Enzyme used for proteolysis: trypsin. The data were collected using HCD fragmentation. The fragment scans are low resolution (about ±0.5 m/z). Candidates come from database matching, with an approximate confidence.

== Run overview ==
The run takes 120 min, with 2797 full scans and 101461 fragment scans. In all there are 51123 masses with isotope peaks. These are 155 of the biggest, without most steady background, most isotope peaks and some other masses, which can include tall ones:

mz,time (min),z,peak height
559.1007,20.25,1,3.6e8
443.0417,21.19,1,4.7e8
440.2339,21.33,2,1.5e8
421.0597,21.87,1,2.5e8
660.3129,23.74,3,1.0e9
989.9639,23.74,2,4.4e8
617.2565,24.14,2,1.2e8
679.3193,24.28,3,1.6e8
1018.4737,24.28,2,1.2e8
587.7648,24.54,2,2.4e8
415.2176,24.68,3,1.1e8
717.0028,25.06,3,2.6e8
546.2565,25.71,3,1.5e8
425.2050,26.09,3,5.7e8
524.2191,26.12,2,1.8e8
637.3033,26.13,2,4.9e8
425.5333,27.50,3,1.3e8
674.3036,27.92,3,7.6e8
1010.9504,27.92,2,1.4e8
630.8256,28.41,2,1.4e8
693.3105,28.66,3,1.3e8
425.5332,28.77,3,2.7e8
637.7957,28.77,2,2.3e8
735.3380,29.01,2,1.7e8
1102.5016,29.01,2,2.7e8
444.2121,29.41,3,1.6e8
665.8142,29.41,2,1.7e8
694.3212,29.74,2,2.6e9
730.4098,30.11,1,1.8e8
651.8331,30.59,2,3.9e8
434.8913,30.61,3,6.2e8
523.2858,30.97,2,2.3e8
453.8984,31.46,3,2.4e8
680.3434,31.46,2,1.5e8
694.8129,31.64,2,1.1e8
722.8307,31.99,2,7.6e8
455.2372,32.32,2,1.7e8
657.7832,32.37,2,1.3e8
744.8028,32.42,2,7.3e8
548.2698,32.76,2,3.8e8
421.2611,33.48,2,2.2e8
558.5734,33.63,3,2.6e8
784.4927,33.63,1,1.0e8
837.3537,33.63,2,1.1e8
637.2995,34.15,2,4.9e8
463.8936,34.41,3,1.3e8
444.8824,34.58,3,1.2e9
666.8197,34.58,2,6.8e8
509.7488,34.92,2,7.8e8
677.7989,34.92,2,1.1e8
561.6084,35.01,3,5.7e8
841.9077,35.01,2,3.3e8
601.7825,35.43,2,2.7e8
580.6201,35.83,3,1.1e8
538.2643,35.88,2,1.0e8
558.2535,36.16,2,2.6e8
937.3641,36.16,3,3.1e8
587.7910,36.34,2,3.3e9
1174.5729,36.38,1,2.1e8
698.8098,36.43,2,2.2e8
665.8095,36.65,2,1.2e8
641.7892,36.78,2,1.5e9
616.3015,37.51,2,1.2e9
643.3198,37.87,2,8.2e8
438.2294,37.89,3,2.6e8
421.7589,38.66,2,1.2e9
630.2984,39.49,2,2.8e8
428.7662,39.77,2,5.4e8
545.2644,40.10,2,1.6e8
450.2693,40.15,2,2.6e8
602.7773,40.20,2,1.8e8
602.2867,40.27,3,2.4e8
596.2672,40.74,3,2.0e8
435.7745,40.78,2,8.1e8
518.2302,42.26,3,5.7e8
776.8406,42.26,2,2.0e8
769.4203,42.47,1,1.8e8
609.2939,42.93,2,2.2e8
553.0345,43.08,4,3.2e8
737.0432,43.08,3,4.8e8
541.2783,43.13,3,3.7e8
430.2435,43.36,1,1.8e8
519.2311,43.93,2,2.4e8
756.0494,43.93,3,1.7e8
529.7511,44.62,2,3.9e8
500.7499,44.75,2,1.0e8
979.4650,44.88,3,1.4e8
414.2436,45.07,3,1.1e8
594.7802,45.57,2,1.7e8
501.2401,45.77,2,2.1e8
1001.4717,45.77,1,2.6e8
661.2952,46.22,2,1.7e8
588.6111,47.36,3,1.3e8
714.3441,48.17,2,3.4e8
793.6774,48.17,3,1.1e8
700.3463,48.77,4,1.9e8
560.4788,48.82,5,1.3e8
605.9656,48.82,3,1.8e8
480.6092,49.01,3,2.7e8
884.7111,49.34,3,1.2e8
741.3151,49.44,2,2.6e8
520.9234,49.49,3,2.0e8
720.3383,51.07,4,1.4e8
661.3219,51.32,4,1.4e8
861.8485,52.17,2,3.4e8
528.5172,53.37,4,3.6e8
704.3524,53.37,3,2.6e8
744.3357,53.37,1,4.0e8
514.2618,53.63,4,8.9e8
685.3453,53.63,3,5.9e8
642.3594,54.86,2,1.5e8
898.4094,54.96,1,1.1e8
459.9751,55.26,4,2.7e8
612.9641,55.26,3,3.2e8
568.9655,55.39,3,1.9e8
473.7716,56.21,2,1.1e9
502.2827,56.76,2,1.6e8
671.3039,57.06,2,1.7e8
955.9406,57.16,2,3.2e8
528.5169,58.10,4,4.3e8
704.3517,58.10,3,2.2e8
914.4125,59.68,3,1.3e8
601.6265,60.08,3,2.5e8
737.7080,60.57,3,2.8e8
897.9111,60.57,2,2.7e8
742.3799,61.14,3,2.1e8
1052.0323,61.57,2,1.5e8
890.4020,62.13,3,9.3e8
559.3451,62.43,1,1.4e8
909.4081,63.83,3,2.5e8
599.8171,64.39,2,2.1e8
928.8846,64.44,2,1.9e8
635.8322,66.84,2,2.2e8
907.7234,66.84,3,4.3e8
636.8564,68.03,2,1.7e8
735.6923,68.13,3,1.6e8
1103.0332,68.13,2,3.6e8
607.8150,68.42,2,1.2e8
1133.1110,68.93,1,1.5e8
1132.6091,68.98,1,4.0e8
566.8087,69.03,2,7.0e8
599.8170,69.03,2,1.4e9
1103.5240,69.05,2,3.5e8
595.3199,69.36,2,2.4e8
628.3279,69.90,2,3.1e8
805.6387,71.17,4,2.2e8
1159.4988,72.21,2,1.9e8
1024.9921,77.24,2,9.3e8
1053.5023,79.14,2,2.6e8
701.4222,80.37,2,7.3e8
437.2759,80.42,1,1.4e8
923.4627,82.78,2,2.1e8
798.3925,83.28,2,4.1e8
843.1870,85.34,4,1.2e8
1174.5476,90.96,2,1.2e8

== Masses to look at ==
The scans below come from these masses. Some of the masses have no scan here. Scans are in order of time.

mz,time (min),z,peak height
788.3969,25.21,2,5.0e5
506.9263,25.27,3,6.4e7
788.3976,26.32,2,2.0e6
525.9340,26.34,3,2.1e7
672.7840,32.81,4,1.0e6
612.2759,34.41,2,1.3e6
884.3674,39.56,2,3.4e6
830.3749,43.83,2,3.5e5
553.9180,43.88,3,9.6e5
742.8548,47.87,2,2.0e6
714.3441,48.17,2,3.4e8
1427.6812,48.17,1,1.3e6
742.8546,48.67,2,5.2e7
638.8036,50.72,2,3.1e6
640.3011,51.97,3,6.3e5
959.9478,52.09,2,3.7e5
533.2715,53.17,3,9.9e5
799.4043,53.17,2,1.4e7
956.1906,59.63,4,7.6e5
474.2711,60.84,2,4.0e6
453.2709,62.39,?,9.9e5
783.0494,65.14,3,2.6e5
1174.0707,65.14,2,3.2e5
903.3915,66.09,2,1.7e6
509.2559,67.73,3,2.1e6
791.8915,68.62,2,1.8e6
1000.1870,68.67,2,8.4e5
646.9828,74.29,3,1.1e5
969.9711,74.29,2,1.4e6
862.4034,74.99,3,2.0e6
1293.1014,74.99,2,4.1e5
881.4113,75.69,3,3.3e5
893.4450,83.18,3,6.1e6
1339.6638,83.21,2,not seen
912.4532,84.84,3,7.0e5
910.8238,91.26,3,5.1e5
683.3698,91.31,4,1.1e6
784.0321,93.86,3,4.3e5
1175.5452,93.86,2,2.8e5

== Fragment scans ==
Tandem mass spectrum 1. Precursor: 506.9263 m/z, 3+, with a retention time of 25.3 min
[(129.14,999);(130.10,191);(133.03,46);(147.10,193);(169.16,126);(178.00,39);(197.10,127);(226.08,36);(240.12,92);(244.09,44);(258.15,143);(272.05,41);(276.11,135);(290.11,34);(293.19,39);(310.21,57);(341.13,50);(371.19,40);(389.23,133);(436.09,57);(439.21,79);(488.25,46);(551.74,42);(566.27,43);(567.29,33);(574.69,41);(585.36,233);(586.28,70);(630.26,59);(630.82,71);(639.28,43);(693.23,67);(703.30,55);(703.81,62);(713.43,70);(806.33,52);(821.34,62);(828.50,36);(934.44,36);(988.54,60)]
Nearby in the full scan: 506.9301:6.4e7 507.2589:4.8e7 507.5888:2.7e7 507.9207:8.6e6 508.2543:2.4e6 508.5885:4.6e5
Peptide matches:
1. LKEC[Carbamidomethyl]C[Carbamidomethyl]DKPVLEK 0.99
Peak annotations: 129.14 [y1-18], 147.10 [y1], 258.15 [y2-18], 276.11 [y2], 293.19 [y5(2+)], 389.23 [y3], 488.25 [y4], 574.69 [y9(2+)], 585.36 [y5], 586.28 [y5 13C], 630.26 [y10-18(2+)], 639.28 [y10(2+)], 703.30 [y11(2+)], 713.43 [y6], 806.33 [b6], 828.50 [y7], 934.44 [b7], 988.54 [y8]

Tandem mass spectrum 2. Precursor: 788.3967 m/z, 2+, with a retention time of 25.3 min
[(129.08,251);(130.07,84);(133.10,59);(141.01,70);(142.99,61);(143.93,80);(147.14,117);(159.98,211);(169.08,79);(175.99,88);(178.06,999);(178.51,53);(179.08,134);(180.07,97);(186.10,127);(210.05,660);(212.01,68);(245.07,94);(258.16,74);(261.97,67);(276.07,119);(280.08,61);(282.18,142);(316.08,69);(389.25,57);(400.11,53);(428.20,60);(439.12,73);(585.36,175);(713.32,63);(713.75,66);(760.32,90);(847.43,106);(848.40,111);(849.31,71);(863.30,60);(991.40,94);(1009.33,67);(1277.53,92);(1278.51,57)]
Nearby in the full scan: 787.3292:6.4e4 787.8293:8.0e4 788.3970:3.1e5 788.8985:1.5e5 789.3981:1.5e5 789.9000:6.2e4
Relative to scan 1, the neutral mass is about 57.02 Da heavier. Recurring here: scan 1's y1, y2, y3, y5 and y6. Moved by the same mass: scan 1's b6 to 863.30, b7 to 991.40.
Peptide matches:
1. [Carbamidomethyl]-LKEC[Carbamidomethyl]C[Carbamidomethyl]DKPVLEK 0.70
2. LK[Carbamidomethyl]EC[Carbamidomethyl]C[Carbamidomethyl]DKPVLEK 0.05
The fragments leave the site open.
Peak annotations for the leading candidate: 129.08 [y1-18], 142.99 [a1], 147.14 [y1], 258.16 [y2-18], 276.07 [y2], 282.18 [b2-17], 389.25 [y3], 400.11 [a3], 428.20 [b3], 585.36 [y5], 713.32 [y6], 863.30 [b6], 991.40 [b7], 1277.53 [y10], 1278.51 [y10 13C]

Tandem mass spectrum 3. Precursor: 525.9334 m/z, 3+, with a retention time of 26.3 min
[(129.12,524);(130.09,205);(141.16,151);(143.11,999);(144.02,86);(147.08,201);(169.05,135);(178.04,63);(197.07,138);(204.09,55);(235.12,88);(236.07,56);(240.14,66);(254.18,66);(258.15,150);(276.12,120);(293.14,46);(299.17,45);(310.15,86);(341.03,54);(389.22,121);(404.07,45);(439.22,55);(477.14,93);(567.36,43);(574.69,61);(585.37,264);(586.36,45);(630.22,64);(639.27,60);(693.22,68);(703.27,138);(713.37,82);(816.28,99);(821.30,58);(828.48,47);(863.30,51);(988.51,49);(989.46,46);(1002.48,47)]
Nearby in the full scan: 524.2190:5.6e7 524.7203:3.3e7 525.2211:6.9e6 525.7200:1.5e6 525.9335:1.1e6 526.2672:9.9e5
Compared with scan 1, the neutral mass is about 57.02 Da heavier. Shared peaks include that scan's y5, y5(2+), y6, y7, y8, y9(2+), y10(2+) and y11(2+). Moved by the same mass: scan 1's b6 to 863.30.
Peptide matches:
1. [Carbamidomethyl]-LKEC[Carbamidomethyl]C[Carbamidomethyl]DKPVLEK 0.85
Peak annotations: 129.12 [y1-18], 141.16 [b2-18(2+)], 143.11 [a1], 147.08 [y1], 258.15 [y2-18], 276.12 [y2], 293.14 [y5(2+)], 299.17 [b2], 389.22 [y3], 567.36 [y5-18], 574.69 [y9(2+)], 585.37 [y5], 586.36 [y5 13C], 630.22 [y10-18(2+)], 639.27 [y10(2+)], 703.27 [y11(2+)], 713.37 [y6], 828.48 [y7], 863.30 [b6], 988.51 [y8]

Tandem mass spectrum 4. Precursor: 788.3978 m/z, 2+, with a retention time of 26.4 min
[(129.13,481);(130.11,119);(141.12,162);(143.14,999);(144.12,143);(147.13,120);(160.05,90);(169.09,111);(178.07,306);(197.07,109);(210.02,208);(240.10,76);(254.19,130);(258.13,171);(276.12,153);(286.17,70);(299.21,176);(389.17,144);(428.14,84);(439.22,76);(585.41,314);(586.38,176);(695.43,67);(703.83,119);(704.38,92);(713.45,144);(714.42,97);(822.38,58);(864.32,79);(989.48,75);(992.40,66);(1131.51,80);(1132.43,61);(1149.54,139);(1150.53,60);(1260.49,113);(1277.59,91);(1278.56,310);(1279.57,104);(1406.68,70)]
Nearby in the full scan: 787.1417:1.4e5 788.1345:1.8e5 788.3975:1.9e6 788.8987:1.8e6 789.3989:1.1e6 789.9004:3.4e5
The same neutral mass as scan 3, in a different charge state and at about the same time. Recurring here: that scan's b2, y1, y2, y3, y5 and y6.
Peptide matches:
1. [Carbamidomethyl]-LKEC[Carbamidomethyl]C[Carbamidomethyl]DKPVLEK 0.85
Peak annotations: 129.13 [y1-18], 143.14 [a1], 147.13 [y1], 258.13 [y2-18], 276.12 [y2], 299.21 [b2], 389.17 [y3], 428.14 [b3], 585.41 [y5], 695.43 [y6-18], 703.83 [y11(2+)], 713.45 [y6], 1131.51 [y9-17], 1132.43 [y9-17 13C], 1260.49 [y10-17], 1277.59 [y10]

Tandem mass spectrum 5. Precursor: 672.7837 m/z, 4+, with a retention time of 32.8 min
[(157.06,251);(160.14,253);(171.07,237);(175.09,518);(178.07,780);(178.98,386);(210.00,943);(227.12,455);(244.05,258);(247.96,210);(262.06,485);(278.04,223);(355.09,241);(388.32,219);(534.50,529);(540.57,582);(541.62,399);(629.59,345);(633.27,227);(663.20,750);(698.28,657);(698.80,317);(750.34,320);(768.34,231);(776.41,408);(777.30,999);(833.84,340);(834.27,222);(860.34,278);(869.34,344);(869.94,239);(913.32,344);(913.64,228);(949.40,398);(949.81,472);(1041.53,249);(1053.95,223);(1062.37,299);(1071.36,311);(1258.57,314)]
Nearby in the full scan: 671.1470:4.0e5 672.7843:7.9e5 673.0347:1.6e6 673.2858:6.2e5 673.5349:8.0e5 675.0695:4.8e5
Peptide matches:
1. TC[Carbamidomethyl]SAQDQC[Carbamidomethyl]ALGTHGC[Carbamidomethyl]QHIC[Carbamidomethyl]VNDR 0.99
Peak annotations: 157.06 [y1-18], 175.09 [y1], 244.05 [b2-18], 262.06 [b2], 633.27 [y16(3+)], 663.20 [y5 or b6], 698.28 [y11(2+)], 768.34 [y13-18(2+)], 776.41 [y6], 777.30 [y13(2+)], 833.84 [y14(2+)], 860.34 [y15-18(2+)], 869.34 [y15(2+)], 913.32 [y7], 949.81 [y16(2+)], 1041.53 [y8], 1062.37 [y18-17(2+) or y18-18(2+)], 1071.36 [y18(2+)], 1258.57 [y10]

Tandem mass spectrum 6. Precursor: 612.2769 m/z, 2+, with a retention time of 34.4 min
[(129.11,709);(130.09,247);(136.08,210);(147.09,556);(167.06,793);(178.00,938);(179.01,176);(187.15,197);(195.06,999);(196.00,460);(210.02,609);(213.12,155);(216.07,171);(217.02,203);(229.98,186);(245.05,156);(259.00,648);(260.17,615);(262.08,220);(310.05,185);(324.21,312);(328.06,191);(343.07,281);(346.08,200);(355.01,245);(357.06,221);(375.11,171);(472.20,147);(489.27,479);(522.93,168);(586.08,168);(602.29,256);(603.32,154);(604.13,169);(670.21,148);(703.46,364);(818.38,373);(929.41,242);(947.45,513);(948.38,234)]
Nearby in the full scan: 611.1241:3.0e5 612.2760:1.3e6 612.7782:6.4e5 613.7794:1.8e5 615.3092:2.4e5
Peptide matches:
1. EM[Oxidation]EDTLNDLK 0.99
Peak annotations: 129.11 [y1-18], 147.09 [y1], 259.00 [b2-18], 375.11 [y3], 472.20 [y4-17], 489.27 [y4], 602.29 [y5], 604.13 [b5-18], 703.46 [y6], 818.38 [y7], 929.41 [y8-18], 947.45 [y8], 948.38 [y8 13C]

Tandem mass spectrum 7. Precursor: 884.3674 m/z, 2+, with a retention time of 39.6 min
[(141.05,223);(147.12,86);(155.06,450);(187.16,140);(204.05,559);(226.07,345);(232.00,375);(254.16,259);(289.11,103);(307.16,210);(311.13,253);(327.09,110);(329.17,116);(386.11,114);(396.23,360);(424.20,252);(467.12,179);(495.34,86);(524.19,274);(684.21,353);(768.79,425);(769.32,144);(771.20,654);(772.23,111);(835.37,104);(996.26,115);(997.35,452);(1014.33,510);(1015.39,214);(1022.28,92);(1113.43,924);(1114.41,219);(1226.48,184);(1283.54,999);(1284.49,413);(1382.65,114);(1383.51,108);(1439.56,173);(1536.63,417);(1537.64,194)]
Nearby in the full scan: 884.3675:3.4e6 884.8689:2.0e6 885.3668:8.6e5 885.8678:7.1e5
Peptide matches:
1. C[Carbamidomethyl]APGVGLVQDSC[Carbamidomethyl]GC[Carbamidomethyl]C[Carbamidomethyl]K 0.99
Peak annotations: 147.12 [y1], 204.05 [a2], 232.00 [b2], 289.11 [y2-18], 307.16 [y2], 311.13 [b3-18], 329.17 [b3], 386.11 [b4], 467.12 [y3], 524.19 [y4 or b6-18], 684.21 [y5], 768.79 [y14(2+)], 771.20 [y6], 772.23 [y6 13C], 996.26 [y8-18], 997.35 [b10 or y8-17], 1014.33 [y8], 1015.39 [y8 13C], 1113.43 [y9], 1114.41 [y9 13C], 1226.48 [y10], 1283.54 [y11], 1284.49 [y11 13C], 1382.65 [y12], 1383.51 [y12 13C], 1439.56 [y13], 1536.63 [y14], 1537.64 [y14 13C]

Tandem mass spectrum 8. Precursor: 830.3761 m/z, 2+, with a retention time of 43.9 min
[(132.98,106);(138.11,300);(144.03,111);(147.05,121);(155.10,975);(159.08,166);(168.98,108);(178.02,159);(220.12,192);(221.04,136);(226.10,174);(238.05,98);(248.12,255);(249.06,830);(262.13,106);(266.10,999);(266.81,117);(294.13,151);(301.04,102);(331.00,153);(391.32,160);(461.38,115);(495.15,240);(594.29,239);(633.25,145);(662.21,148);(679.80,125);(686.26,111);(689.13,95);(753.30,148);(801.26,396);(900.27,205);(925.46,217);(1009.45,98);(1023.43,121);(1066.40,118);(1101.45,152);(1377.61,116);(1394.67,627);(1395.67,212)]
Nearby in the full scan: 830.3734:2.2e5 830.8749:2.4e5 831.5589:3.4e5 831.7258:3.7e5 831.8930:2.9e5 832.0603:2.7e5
Peptide matches:
1. HQPAWDSEDVSNFK 0.90
Peak annotations: 147.05 [y1], 159.08 [W immonium], 238.05 [a2], 248.12 [b2-18], 249.06 [b2-17], 266.10 [b2], 294.13 [y2], 495.15 [y4], 594.29 [y5], 925.46 [y8], 1023.43 [y9-17], 1066.40 [b9], 1377.61 [y12-17], 1394.67 [y12], 1395.67 [y12 13C]

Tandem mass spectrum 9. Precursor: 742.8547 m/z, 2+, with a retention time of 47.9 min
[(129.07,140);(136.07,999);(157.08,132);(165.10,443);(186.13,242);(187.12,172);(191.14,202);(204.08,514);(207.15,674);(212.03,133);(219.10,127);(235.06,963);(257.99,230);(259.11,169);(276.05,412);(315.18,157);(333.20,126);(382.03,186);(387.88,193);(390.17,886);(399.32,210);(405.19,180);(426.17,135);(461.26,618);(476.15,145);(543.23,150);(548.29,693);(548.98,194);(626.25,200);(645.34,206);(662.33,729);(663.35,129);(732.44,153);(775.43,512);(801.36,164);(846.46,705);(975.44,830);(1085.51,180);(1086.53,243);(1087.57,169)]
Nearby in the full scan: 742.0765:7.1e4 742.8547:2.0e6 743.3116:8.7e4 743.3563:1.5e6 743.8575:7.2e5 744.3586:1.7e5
Peptide matches:
1. YAFQEALNSAGEK[Carbamidomethyl] 0.60
2. YAFQEALNSAGE[Carbamidomethyl]K 0.15
The fragments leave the site open.
Peak annotations for the leading candidate: 186.13 [y1-18], 204.08 [y1], 207.15 [a2], 235.06 [b2], 315.18 [y2-18], 333.20 [y2], 382.03 [b3], 390.17 [y3], 461.26 [y4], 543.23 [y10-18(2+)], 548.29 [y5], 626.25 [y11(2+)], 645.34 [y6-17], 662.33 [y6], 663.35 [y6 13C], 775.43 [y7], 846.46 [y8], 975.44 [y9], 1085.51 [y10-18], 1086.53 [y10-17], 1087.57 [y10-17 13C]

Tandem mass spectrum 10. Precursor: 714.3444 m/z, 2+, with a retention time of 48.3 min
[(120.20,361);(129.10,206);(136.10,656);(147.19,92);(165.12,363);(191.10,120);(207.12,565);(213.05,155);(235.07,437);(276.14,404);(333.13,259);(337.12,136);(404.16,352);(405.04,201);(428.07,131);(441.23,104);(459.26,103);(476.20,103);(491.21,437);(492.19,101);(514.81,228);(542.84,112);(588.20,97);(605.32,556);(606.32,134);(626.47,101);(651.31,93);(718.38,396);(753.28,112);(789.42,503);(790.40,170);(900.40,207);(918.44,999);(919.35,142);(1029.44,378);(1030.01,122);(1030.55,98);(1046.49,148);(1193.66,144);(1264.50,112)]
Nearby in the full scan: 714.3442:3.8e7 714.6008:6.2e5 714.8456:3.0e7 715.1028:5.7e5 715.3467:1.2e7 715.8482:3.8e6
Peptide matches:
1. YAFQEALNSAGEK 0.99
Peak annotations: 120.20 [F immonium], 129.10 [y1-18], 147.19 [y1], 207.12 [a2], 235.07 [b2], 276.14 [y2], 333.13 [y3], 404.16 [y4], 491.21 [y5], 514.81 [y10-18(2+)], 588.20 [y6-17 or y11-18(2+)], 605.32 [y6], 606.32 [y6 13C], 718.38 [y7], 789.42 [y8], 790.40 [y8 13C], 900.40 [y9-18], 918.44 [y9], 919.35 [y9 13C], 1029.44 [y10-17], 1046.49 [y10], 1193.66 [y11], 1264.50 [b12-17 or y12]

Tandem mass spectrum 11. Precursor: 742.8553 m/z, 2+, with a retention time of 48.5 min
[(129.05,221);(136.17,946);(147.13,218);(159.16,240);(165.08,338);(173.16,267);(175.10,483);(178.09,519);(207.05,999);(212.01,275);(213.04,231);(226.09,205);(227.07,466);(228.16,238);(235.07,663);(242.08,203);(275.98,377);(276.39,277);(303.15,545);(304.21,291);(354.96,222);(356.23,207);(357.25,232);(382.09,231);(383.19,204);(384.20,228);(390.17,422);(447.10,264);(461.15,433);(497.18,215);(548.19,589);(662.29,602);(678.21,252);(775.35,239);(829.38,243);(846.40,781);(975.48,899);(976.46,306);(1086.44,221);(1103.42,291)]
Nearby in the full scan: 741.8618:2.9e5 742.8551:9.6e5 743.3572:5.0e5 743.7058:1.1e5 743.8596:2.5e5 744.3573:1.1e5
Against scan 10, the neutral mass is about 57.02 Da heavier. Recurring here: scan 10's b2 and y1. Moved by the same mass: that scan's y3 to 390.17, y4 to 461.15, y5 to 548.19, y6 to 662.29, y7 to 775.35.
Peptide matches:
1. YAFQEALNSAGE[Carbamidomethyl]K 0.70
Peak annotations: 129.05 [y1-18], 147.13 [y1], 207.05 [a2], 235.07 [b2], 382.09 [b3], 390.17 [y3], 461.15 [y4], 548.19 [y5], 662.29 [y6], 775.35 [y7], 829.38 [y8-17], 846.40 [y8], 975.48 [y9], 976.46 [y9 13C], 1086.44 [y10-17], 1103.42 [y10]

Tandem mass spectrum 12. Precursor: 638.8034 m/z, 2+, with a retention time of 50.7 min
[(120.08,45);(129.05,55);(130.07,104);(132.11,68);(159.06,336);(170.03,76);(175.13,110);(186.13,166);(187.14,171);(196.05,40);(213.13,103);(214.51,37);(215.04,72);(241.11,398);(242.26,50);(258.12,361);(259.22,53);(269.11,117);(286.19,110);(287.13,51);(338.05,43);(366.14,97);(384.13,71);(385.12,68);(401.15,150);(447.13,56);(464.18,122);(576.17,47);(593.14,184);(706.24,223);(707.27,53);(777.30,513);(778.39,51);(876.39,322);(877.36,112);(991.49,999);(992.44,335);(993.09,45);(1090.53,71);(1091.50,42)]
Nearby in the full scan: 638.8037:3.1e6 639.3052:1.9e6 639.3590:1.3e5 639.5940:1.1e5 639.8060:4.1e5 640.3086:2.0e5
Peptide matches:
1. WVDVALEC[Carbamidomethyl]ER 0.99
Peak annotations: 175.13 [y1], 258.12 [a2], 269.11 [b2-17], 286.19 [b2], 384.13 [b3-17], 401.15 [b3], 447.13 [y3-17], 464.18 [y3], 576.17 [y4-17], 593.14 [y4], 706.24 [y5], 707.27 [y5 13C], 777.30 [y6], 778.39 [y6 13C], 876.39 [y7], 877.36 [y7 13C], 991.49 [y8], 992.44 [y8 13C], 1090.53 [y9], 1091.50 [y9 13C]

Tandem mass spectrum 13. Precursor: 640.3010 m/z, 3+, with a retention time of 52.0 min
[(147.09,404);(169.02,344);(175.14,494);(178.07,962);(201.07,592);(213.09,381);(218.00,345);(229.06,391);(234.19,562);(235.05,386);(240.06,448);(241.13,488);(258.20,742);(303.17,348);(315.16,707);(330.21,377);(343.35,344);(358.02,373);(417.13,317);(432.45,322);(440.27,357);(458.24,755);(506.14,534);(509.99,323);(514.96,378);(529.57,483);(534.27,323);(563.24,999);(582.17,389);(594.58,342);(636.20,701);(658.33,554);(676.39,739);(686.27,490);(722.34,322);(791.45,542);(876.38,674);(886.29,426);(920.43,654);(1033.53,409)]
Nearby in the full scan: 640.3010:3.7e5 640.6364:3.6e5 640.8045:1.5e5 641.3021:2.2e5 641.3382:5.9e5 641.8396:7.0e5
Peptide matches:
1. VEEEAQEALEDLGGSQSK 0.99
Peak annotations: 147.09 [y1], 201.07 [a2], 229.06 [b2], 234.19 [y2], 330.21 [a3], 506.14 [y5], 563.24 [y6], 676.39 [y7], 686.27 [b6], 791.45 [y8], 886.29 [b8], 920.43 [y9], 1033.53 [y10]

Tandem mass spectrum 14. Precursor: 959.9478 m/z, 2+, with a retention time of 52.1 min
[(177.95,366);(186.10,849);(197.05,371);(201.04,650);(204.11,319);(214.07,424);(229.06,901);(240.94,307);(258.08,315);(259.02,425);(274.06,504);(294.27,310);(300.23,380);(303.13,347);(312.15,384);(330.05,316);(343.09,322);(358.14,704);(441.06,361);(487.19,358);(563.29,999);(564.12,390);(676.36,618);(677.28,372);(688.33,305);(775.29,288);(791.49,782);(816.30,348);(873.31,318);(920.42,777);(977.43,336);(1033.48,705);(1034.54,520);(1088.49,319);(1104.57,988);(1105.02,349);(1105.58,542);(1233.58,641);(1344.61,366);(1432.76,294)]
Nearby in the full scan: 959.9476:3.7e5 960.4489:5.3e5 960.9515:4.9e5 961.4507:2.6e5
The same neutral mass as scan 13, in a different charge state and at about the same time. Shared peaks include that scan's b2, y6, y7, y8, y9 and y10.
Peptide matches:
1. VEEEAQEALEDLGGSQSK 0.99
Peak annotations: 201.04 [a2], 229.06 [b2], 330.05 [a3], 358.14 [b3], 487.19 [b4], 563.29 [y6], 564.12 [y6 13C], 676.36 [y7], 791.49 [y8], 920.42 [y9], 1033.48 [y10], 1034.54 [y10 13C], 1104.57 [y11], 1233.58 [y12], 1432.76 [y14]

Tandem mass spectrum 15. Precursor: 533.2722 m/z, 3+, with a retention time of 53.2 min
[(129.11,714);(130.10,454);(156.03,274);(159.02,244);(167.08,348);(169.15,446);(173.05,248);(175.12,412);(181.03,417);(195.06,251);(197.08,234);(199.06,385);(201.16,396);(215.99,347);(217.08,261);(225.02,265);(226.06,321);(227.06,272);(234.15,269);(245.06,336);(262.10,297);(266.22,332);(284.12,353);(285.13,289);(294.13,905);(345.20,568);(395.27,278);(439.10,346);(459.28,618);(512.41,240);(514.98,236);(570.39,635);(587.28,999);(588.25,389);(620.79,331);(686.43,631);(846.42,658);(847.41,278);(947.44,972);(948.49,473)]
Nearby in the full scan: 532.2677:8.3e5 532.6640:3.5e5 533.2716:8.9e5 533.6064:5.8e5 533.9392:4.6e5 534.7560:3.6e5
Peptide matches:
1. EDIPPVTC[Carbamidomethyl]VQNGLR 0.99
Peak annotations: 173.05 [y3(2+)], 175.12 [y1], 245.06 [b2], 294.13 [y5(2+)], 345.20 [y3], 459.28 [y4], 514.98 [y9-18(2+)], 570.39 [b10(2+)], 587.28 [y5], 588.25 [y5 13C], 620.79 [y11(2+)], 686.43 [y6], 846.42 [y7], 847.41 [y7 13C], 947.44 [y8], 948.49 [y8 13C]

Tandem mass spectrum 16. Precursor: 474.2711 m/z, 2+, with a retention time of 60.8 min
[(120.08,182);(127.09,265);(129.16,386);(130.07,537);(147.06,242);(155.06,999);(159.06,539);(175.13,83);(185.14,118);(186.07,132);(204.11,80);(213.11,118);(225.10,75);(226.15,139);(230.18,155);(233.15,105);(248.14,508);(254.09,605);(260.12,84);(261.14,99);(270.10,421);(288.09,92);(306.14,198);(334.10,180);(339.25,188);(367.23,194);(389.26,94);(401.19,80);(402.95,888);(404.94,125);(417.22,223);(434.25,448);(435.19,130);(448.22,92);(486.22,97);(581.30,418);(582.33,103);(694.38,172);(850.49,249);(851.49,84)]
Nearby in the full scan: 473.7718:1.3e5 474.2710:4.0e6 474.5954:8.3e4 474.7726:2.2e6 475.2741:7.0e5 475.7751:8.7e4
Peptide matches:
1. PGVIFWTK 0.99
Peak annotations: 120.08 [F immonium], 127.09 [a2], 129.16 [y1-18], 130.07 [y1-17], 147.06 [y1], 155.06 [b2], 159.06 [W immonium], 226.15 [a3], 230.18 [y2-18], 248.14 [y2], 254.09 [b3], 367.23 [b4], 401.19 [b7(2+)], 417.22 [y3-17], 434.25 [y3], 435.19 [y3 13C], 581.30 [y4], 582.33 [y4 13C], 694.38 [y5], 850.49 [y7], 851.49 [y7 13C]

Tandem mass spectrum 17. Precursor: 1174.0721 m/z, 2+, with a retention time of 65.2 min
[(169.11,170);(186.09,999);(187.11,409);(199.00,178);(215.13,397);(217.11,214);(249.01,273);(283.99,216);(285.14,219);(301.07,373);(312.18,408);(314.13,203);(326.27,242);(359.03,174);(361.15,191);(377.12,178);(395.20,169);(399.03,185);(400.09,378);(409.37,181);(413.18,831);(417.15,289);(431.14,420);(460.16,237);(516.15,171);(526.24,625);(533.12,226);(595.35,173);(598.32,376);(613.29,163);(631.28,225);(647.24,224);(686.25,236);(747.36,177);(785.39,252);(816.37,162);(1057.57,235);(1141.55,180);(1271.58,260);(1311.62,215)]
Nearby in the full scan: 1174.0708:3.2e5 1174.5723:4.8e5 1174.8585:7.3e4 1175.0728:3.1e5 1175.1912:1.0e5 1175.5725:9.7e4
Peptide matches:
1. DTLTISGKPEVTC[Carbamidomethyl]VVVDVGQDD 0.90
Peak annotations: 199.00 [b2-18], 217.11 [b2], 249.01 [y2], 312.18 [b3-18], 359.03 [y3-18], 377.12 [y3], 413.18 [b4-18], 417.15 [y4-17], 431.14 [b4], 516.15 [y5-17], 526.24 [b5-18], 533.12 [y5], 613.29 [b6-18], 631.28 [b6], 747.36 [y7], 816.37 [b8], 1141.55 [b11]

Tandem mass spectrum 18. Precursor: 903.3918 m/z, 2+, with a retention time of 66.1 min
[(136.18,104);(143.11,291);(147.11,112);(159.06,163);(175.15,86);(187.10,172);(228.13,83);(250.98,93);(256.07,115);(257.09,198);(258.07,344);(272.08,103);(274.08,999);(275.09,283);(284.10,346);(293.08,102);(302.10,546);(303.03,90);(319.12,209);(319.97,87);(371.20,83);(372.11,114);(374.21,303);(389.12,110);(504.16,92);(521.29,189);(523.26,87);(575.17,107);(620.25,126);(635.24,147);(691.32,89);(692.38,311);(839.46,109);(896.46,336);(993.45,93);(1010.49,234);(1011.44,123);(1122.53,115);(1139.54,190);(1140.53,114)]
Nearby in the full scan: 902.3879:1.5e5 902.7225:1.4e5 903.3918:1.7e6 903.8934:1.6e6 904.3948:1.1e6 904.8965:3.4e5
Peptide matches:
1. DWSDYENGFGNFVQK 0.99
Peak annotations: 136.18 [Y immonium], 147.11 [y1], 159.06 [W immonium], 257.09 [y2-18], 274.08 [a2], 284.10 [b2-18], 302.10 [b2], 371.20 [b3-18], 372.11 [b3-17], 374.21 [y3], 389.12 [b3], 504.16 [b4], 521.29 [y4], 635.24 [y5], 692.38 [y6], 839.46 [y7], 896.46 [y8], 993.45 [y9-17], 1010.49 [y9], 1011.44 [y9 13C], 1122.53 [y10-17], 1139.54 [y10], 1140.53 [y10 13C]

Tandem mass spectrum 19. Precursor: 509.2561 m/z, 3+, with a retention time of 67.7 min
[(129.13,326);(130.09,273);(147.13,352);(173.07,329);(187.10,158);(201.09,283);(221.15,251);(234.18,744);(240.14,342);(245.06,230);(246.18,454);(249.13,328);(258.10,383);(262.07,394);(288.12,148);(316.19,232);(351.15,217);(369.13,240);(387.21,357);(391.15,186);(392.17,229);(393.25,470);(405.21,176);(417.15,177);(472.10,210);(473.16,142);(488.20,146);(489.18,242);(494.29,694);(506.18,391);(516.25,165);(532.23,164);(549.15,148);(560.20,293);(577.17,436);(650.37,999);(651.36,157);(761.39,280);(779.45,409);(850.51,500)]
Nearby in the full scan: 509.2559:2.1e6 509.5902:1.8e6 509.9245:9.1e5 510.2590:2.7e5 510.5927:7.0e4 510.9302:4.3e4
Peptide matches:
1. NFDEAVAEGVTFVK 0.80
2. NFEDAVAEGVTFVK 0.10
More than one peptide fits the precursor and some of the fragments.
Peak annotations for the leading candidate: 129.13 [y1-18], 147.13 [y1], 234.18 [a2], 245.06 [b2-17], 246.18 [y2], 262.07 [b2], 393.25 [y3], 488.20 [b4-18], 489.18 [b4-17], 494.29 [y4], 506.18 [b4], 560.20 [b5-17], 577.17 [b5], 650.37 [y6], 651.36 [y6 13C], 761.39 [y7-18], 779.45 [y7], 850.51 [y8]

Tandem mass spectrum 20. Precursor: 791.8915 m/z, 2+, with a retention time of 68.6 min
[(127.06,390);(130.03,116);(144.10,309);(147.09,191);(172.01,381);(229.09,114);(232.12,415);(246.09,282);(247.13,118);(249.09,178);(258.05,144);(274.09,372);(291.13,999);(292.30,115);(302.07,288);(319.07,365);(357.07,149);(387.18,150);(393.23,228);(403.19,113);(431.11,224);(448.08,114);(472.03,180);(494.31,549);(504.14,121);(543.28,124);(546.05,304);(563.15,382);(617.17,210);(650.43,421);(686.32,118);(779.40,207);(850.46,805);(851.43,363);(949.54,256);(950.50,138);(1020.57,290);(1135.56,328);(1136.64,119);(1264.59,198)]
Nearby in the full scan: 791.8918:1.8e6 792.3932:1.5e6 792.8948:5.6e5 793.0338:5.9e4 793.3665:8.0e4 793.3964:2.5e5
Peptide matches:
1. [Carbamidomethyl]-NFEDAVAEGVTFVK 0.60
Peak annotations: 130.03 [y1-17], 144.10 [a1], 147.09 [y1], 172.01 [b1], 229.09 [y2-17], 246.09 [y2], 291.13 [a2], 302.07 [b2-17], 319.07 [b2], 393.23 [y3], 431.11 [b3-17], 448.08 [b3], 494.31 [y4], 563.15 [b4], 617.17 [b5-17], 650.43 [y6], 779.40 [y7], 850.46 [y8], 851.43 [y8 13C], 949.54 [y9], 950.50 [y9 13C], 1020.57 [y10], 1135.56 [y11], 1136.64 [y11 13C], 1264.59 [y12]

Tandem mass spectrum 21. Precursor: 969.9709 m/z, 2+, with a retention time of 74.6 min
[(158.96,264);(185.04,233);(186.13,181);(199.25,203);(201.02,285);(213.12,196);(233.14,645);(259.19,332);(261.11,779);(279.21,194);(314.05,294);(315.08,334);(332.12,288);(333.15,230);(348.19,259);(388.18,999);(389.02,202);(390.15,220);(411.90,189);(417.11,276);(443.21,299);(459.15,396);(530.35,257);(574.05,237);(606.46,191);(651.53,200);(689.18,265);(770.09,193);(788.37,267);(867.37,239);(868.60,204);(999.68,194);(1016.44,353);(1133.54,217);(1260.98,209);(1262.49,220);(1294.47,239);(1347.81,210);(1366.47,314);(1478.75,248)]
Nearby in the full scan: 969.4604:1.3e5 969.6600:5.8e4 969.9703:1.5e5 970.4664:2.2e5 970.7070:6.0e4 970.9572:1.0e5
Peptide matches:
1. FLAELAYDLDVDDAPGSK 0.99
Peak annotations: 233.14 [a2], 261.11 [b2], 314.05 [b3-18], 332.12 [b3], 388.18 [y4], 389.02 [y4 13C], 443.21 [b4-18], 459.15 [y5], 689.18 [y7], 788.37 [y8], 1016.44 [y10], 1133.54 [b10-18], 1294.47 [y12], 1478.75 [y14]

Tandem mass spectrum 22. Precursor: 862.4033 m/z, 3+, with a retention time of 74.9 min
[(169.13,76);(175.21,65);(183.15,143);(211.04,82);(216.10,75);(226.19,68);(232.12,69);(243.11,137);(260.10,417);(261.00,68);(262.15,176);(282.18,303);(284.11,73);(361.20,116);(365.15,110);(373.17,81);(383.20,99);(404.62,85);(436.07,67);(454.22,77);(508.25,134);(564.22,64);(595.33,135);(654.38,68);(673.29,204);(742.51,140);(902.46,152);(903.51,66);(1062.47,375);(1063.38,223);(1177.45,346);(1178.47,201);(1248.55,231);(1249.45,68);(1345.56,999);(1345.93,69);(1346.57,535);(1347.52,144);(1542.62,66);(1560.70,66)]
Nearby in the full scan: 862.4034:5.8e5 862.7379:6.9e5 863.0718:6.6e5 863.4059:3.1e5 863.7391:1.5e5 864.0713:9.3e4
Peptide matches:
1. VC[Carbamidomethyl]LPLATAAGANTPADC[Carbamidomethyl]C[Carbamidomethyl]FSFVSR 0.99
Peak annotations: 175.21 [y1], 232.12 [a2], 243.11 [b2-17], 260.10 [b2], 262.15 [y2], 361.20 [y3], 373.17 [b3], 508.25 [y4], 595.33 [y5], 654.38 [b6], 673.29 [y11(2+)], 742.51 [y6], 902.46 [y7], 903.51 [y7 13C], 1062.47 [y8], 1063.38 [y8 13C], 1177.45 [y9], 1178.47 [y9 13C], 1248.55 [y10], 1249.45 [y10 13C], 1345.56 [y11], 1542.62 [y13-18], 1560.70 [y13]

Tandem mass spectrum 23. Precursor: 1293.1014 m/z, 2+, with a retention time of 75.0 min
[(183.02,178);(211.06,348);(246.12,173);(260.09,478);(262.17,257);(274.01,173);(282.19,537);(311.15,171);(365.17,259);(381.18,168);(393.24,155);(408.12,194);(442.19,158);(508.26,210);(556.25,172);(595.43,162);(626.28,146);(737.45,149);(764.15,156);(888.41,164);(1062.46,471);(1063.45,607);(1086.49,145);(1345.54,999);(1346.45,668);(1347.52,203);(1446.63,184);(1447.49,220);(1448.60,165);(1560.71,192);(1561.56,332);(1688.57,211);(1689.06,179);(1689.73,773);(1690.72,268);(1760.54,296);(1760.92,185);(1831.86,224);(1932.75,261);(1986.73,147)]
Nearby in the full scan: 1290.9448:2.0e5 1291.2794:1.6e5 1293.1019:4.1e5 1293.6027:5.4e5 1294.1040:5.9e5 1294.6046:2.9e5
The same neutral mass as scan 22, at another charge and at about the same time. Recurring here: scan 22's b2, y2, y4, y5, y8, y11 and y13.
Peptide matches:
1. VC[Carbamidomethyl]LPLATAAGANTPADC[Carbamidomethyl]C[Carbamidomethyl]FSFVSR 0.90
Peak annotations: 260.09 [b2], 262.17 [y2], 442.19 [a4], 508.26 [y4], 595.43 [y5], 626.28 [a6], 737.45 [b7-18], 1062.46 [y8], 1345.54 [y11], 1346.45 [y11 13C], 1446.63 [y12], 1560.71 [y13], 1688.57 [y15]

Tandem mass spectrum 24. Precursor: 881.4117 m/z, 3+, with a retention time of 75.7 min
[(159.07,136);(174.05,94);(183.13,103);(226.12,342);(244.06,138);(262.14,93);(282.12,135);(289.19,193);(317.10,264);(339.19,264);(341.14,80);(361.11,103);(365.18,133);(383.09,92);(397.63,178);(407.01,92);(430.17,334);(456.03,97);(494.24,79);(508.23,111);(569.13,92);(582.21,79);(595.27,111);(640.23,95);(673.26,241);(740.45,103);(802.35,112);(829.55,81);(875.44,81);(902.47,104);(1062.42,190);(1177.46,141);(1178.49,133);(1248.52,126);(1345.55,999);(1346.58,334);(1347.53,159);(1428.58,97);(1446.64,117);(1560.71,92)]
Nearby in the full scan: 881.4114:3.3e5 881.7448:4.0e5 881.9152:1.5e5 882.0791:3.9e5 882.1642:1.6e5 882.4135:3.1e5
Relative to scan 23, the neutral mass is about 57.03 Da heavier. Shared peaks include scan 23's y2, y4, y5, y8, y11, y12 and y13. Shifted by that mass: that scan's b2 to 317.10.
Peptide matches:
1. [Carbamidomethyl]-VC[Carbamidomethyl]LPLATAAGANTPADC[Carbamidomethyl]C[Carbamidomethyl]FSFVSR 0.90
Peak annotations: 159.07 [b2(2+)], 244.06 [y2-18], 262.14 [y2], 289.19 [a2], 317.10 [b2], 361.11 [y3], 430.17 [b3], 508.23 [y4], 595.27 [y5], 640.23 [b5], 673.26 [y11(2+)], 875.44 [p-18(3+)], 902.47 [y7], 1062.42 [y8], 1177.46 [y9], 1178.49 [y9 13C], 1248.52 [y10], 1345.55 [y11], 1346.58 [y11 13C], 1428.58 [y12-18], 1446.64 [y12], 1560.71 [y13]

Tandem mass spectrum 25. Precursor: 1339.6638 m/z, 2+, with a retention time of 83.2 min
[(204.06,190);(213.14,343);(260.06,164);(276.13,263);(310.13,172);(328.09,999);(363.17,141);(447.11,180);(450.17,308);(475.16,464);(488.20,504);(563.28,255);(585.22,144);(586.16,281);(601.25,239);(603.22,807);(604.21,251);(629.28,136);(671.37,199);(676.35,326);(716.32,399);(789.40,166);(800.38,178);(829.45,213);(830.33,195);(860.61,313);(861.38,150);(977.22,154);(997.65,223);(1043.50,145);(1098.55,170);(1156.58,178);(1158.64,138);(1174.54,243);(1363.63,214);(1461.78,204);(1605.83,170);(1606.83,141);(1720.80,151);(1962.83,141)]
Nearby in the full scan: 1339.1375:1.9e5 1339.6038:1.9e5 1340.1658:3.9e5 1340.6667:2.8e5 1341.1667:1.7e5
Peptide matches:
1. DPDFQILEDGSVYTTHAILLSSEK 0.99
Peak annotations: 213.14 [b2], 276.13 [y2], 310.13 [b3-18], 328.09 [b3], 363.17 [y3], 447.11 [a4], 450.17 [y4], 475.16 [b4], 563.28 [y5], 585.22 [b5-18], 586.16 [b5-17], 603.22 [b5], 604.21 [b5 13C], 676.35 [y6], 716.32 [b6], 789.40 [y7], 829.45 [b7], 860.61 [y8], 997.65 [y9], 1098.55 [y10], 1158.64 [b21(2+)], 1461.78 [y13], 1605.83 [y15], 1606.83 [y15 13C], 1720.80 [y16], 1962.83 [y18]

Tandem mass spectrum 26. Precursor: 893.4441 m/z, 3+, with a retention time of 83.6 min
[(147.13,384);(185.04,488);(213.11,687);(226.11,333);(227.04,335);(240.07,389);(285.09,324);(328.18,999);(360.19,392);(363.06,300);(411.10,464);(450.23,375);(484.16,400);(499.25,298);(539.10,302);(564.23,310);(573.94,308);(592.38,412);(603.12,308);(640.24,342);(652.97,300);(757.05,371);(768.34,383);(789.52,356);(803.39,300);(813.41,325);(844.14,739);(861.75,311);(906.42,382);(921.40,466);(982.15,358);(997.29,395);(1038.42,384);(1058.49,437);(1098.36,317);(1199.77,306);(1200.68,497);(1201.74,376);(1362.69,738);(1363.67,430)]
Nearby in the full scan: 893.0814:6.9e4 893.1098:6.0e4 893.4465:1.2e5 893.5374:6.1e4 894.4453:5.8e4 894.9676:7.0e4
Same neutral mass as scan 25, in a different charge state and at about the same time. Shared peaks include scan 25's b2, b3, b5, y3, y4 and y7.
Peptide matches:
1. DPDFQILEDGSVYTTHAILLSSEK 0.99
Peak annotations: 147.13 [y1], 185.04 [a2], 213.11 [b2], 328.18 [b3], 363.06 [y3], 450.23 [y4], 499.25 [y9(2+)], 603.12 [b5], 789.52 [y7], 803.39 [y15(2+)], 982.15 [y18(2+)], 1038.42 [y19(2+)], 1058.49 [b19(2+)], 1199.77 [y11], 1362.69 [y12], 1363.67 [y12 13C]

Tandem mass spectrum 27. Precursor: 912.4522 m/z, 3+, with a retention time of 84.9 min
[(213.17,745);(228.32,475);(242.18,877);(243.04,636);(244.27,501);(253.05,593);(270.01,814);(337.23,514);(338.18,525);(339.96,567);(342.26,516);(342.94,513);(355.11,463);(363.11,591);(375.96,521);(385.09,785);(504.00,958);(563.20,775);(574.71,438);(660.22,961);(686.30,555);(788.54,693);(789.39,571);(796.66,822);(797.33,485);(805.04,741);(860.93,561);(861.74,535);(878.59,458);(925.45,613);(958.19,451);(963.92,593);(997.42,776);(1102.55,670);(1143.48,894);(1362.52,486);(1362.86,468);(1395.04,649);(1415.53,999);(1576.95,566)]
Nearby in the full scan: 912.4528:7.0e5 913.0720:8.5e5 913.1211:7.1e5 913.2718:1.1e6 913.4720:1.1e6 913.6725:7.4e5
Against scan 25, the neutral mass is about 57.02 Da heavier. The peaks in common include that scan's y3, y5, y7 and y9. Moved by the same mass: that scan's b2 to 270.01, b3 to 385.09, b5 to 660.22.
Peptide matches:
1. [Carbamidomethyl]-DPDFQILEDGSVYTTHAILLSSEK 0.50
2. D[Carbamidomethyl]PDFQILEDGSVYTTHAILLSSEK 0.10
3. DPD[Carbamidomethyl]FQILEDGSVYTTHAILLSSEK 0.10
The fragments leave the site open.
Peak annotations for the leading candidate: 242.18 [a2], 270.01 [b2], 363.11 [y3], 385.09 [b3], 563.20 [y5], 660.22 [b5], 789.39 [y7], 860.93 [y16(2+)], 925.45 [y17(2+)], 997.42 [y9], 1102.55 [y20(2+)], 1143.48 [b20(2+)], 1362.52 [y12]

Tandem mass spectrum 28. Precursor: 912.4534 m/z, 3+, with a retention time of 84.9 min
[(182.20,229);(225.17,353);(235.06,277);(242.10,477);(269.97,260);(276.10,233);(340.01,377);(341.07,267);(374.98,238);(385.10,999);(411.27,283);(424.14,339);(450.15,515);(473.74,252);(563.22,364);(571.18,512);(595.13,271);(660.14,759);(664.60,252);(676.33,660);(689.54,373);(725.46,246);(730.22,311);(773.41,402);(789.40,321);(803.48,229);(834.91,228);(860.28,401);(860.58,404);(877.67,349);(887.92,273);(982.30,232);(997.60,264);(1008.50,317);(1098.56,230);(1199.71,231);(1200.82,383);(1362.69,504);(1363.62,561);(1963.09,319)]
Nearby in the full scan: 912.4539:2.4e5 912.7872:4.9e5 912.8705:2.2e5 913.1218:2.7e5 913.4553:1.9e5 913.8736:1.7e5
Compared with scan 25, the neutral mass is about 57.03 Da heavier. Shared peaks include that scan's y4, y5, y6, y7, y8, y9, y10 and y18. Shifted by that mass: scan 25's b2 to 269.97, b3 to 385.10, b5 to 660.14, b6 to 773.41.
Peptide matches:
1. [Carbamidomethyl]-DPDFQILEDGSVYTTHAILLSSEK 0.65
2. D[Carbamidomethyl]PDFQILEDGSVYTTHAILLSSEK 0.10
The fragments leave the site open.
Peak annotations for the leading candidate: 182.20 [y3(2+)], 242.10 [a2], 269.97 [b2], 276.10 [y2], 385.10 [b3], 450.15 [y4], 563.22 [y5], 660.14 [b5], 676.33 [y6], 773.41 [b6], 789.40 [y7], 803.48 [y15(2+)], 860.58 [y8], 982.30 [y18(2+)], 997.60 [y9], 1098.56 [y10], 1199.71 [y11], 1362.69 [y12], 1963.09 [y18]

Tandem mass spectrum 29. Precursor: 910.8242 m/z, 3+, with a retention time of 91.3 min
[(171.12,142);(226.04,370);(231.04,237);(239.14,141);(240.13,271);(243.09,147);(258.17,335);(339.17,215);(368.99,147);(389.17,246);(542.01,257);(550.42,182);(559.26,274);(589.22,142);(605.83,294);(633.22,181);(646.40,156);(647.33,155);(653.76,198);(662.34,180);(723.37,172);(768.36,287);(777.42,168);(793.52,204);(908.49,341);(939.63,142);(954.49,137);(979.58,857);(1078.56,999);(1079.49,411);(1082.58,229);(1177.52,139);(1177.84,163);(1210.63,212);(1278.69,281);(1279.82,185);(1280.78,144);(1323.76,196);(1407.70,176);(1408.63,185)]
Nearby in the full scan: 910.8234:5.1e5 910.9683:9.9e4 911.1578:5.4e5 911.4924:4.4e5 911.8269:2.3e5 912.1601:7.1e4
Peptide matches:
1. KQKPQITEEQLETVVADFSGLLEK 0.99
Peak annotations: 239.14 [b2-18], 240.13 [b2-17], 258.17 [y2-18], 389.17 [y3], 542.01 [b9(2+)], 559.26 [y5], 605.83 [b10(2+)], 646.40 [y6], 662.34 [b11(2+)], 723.37 [b6], 768.36 [b13-18(2+)], 777.42 [b13(2+)], 793.52 [y7], 908.49 [y8], 979.58 [y9], 1078.56 [y10], 1079.49 [y10 13C], 1082.58 [b9], 1177.52 [y11], 1210.63 [b10], 1278.69 [y12], 1279.82 [y12 13C], 1323.76 [b11], 1407.70 [y13], 1408.63 [y13 13C]

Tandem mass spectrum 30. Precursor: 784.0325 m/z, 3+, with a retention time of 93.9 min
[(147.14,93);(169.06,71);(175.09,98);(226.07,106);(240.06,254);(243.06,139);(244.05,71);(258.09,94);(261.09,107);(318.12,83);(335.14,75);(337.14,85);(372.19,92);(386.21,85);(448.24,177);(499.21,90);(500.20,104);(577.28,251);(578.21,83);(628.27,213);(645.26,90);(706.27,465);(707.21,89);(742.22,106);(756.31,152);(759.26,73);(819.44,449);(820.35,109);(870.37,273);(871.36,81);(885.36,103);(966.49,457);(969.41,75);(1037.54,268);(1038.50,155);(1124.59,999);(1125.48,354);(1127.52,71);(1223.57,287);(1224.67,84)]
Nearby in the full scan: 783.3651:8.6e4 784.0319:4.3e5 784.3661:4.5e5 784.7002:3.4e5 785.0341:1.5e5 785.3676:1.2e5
Peptide matches:
1. EQPAGC[Carbamidomethyl]LENQVSAFLEEIC[Carbamidomethyl]R 0.99
Peak annotations: 175.09 [y1], 240.06 [b2-18], 258.09 [b2], 318.12 [y2-17], 335.14 [y2], 337.14 [b3-18], 448.24 [y3], 500.20 [b9(2+)], 577.28 [y4], 578.21 [y4 13C], 706.27 [y5], 707.21 [y5 13C], 756.31 [b7], 819.44 [y6], 820.35 [y6 13C], 885.36 [b8], 966.49 [y7], 1037.54 [y8], 1038.50 [y8 13C], 1124.59 [y9], 1125.48 [y9 13C], 1127.52 [b10], 1223.57 [y10], 1224.67 [y10 13C]

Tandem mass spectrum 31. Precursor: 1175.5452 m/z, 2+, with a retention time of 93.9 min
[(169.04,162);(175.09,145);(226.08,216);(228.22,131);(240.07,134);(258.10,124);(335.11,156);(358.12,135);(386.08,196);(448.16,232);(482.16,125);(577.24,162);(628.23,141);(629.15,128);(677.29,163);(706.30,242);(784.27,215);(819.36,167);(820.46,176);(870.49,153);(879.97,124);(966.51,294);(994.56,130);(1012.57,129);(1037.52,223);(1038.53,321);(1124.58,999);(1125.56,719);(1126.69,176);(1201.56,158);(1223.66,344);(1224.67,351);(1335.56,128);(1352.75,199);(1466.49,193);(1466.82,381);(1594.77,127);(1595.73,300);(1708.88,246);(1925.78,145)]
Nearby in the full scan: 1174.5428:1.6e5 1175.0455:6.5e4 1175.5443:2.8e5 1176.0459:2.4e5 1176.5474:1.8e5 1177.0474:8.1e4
Same neutral mass as scan 30, in a different charge state and at about the same time. Recurring here: that scan's y3, y4, y5, y6, y7, y8, y9 and y10.
Peptide matches:
1. EQPAGC[Carbamidomethyl]LENQVSAFLEEIC[Carbamidomethyl]R 0.99
Peak annotations: 175.09 [y1], 240.07 [b2-18], 258.10 [b2], 335.11 [y2], 448.16 [y3], 577.24 [y4], 706.30 [y5], 819.36 [y6], 966.51 [y7], 1037.52 [y8], 1124.58 [y9], 1125.56 [y9 13C], 1223.66 [y10], 1594.77 [y13]

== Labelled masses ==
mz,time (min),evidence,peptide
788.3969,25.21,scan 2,[Carbamidomethyl]-LKEC[Carbamidomethyl]C[Carbamidomethyl]DKPVLEK (uncertain)
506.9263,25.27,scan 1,LKEC[Carbamidomethyl]C[Carbamidomethyl]DKPVLEK
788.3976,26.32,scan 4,[Carbamidomethyl]-LKEC[Carbamidomethyl]C[Carbamidomethyl]DKPVLEK
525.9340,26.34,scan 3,[Carbamidomethyl]-LKEC[Carbamidomethyl]C[Carbamidomethyl]DKPVLEK
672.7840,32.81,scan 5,TC[Carbamidomethyl]SAQDQC[Carbamidomethyl]ALGTHGC[Carbamidomethyl]QHIC[Carbamidomethyl]VNDR
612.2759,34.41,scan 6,EM[Oxidation]EDTLNDLK
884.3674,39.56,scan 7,C[Carbamidomethyl]APGVGLVQDSC[Carbamidomethyl]GC[Carbamidomethyl]C[Carbamidomethyl]K
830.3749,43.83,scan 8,HQPAWDSEDVSNFK
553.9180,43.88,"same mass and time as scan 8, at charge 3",HQPAWDSEDVSNFK
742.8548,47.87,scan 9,YAFQEALNSAGEK[Carbamidomethyl] (uncertain)
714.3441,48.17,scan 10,YAFQEALNSAGEK
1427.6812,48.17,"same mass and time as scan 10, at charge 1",YAFQEALNSAGEK
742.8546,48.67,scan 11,YAFQEALNSAGE[Carbamidomethyl]K (uncertain)
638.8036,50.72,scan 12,WVDVALEC[Carbamidomethyl]ER
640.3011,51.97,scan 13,VEEEAQEALEDLGGSQSK
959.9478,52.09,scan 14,VEEEAQEALEDLGGSQSK
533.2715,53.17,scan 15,EDIPPVTC[Carbamidomethyl]VQNGLR
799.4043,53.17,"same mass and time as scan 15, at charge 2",EDIPPVTC[Carbamidomethyl]VQNGLR
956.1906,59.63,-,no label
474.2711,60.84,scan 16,PGVIFWTK
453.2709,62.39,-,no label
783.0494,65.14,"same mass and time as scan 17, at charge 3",DTLTISGKPEVTC[Carbamidomethyl]VVVDVGQDD
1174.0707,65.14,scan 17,DTLTISGKPEVTC[Carbamidomethyl]VVVDVGQDD
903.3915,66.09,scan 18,DWSDYENGFGNFVQK
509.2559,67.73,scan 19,NFDEAVAEGVTFVK (uncertain)
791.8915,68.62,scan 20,[Carbamidomethyl]-NFEDAVAEGVTFVK (uncertain)
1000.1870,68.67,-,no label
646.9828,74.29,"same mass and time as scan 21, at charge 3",FLAELAYDLDVDDAPGSK
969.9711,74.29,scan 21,FLAELAYDLDVDDAPGSK
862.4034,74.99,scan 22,VC[Carbamidomethyl]LPLATAAGANTPADC[Carbamidomethyl]C[Carbamidomethyl]FSFVSR
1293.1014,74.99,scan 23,VC[Carbamidomethyl]LPLATAAGANTPADC[Carbamidomethyl]C[Carbamidomethyl]FSFVSR
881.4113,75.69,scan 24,[Carbamidomethyl]-VC[Carbamidomethyl]LPLATAAGANTPADC[Carbamidomethyl]C[Carbamidomethyl]FSFVSR
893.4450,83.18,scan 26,DPDFQILEDGSVYTTHAILLSSEK
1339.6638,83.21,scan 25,DPDFQILEDGSVYTTHAILLSSEK
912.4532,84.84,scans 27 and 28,[Carbamidomethyl]-DPDFQILEDGSVYTTHAILLSSEK (uncertain)
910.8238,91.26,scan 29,KQKPQITEEQLETVVADFSGLLEK
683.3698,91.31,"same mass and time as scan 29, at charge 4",KQKPQITEEQLETVVADFSGLLEK
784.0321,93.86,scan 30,EQPAGC[Carbamidomethyl]LENQVSAFLEEIC[Carbamidomethyl]R
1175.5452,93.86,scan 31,EQPAGC[Carbamidomethyl]LENQVSAFLEEIC[Carbamidomethyl]R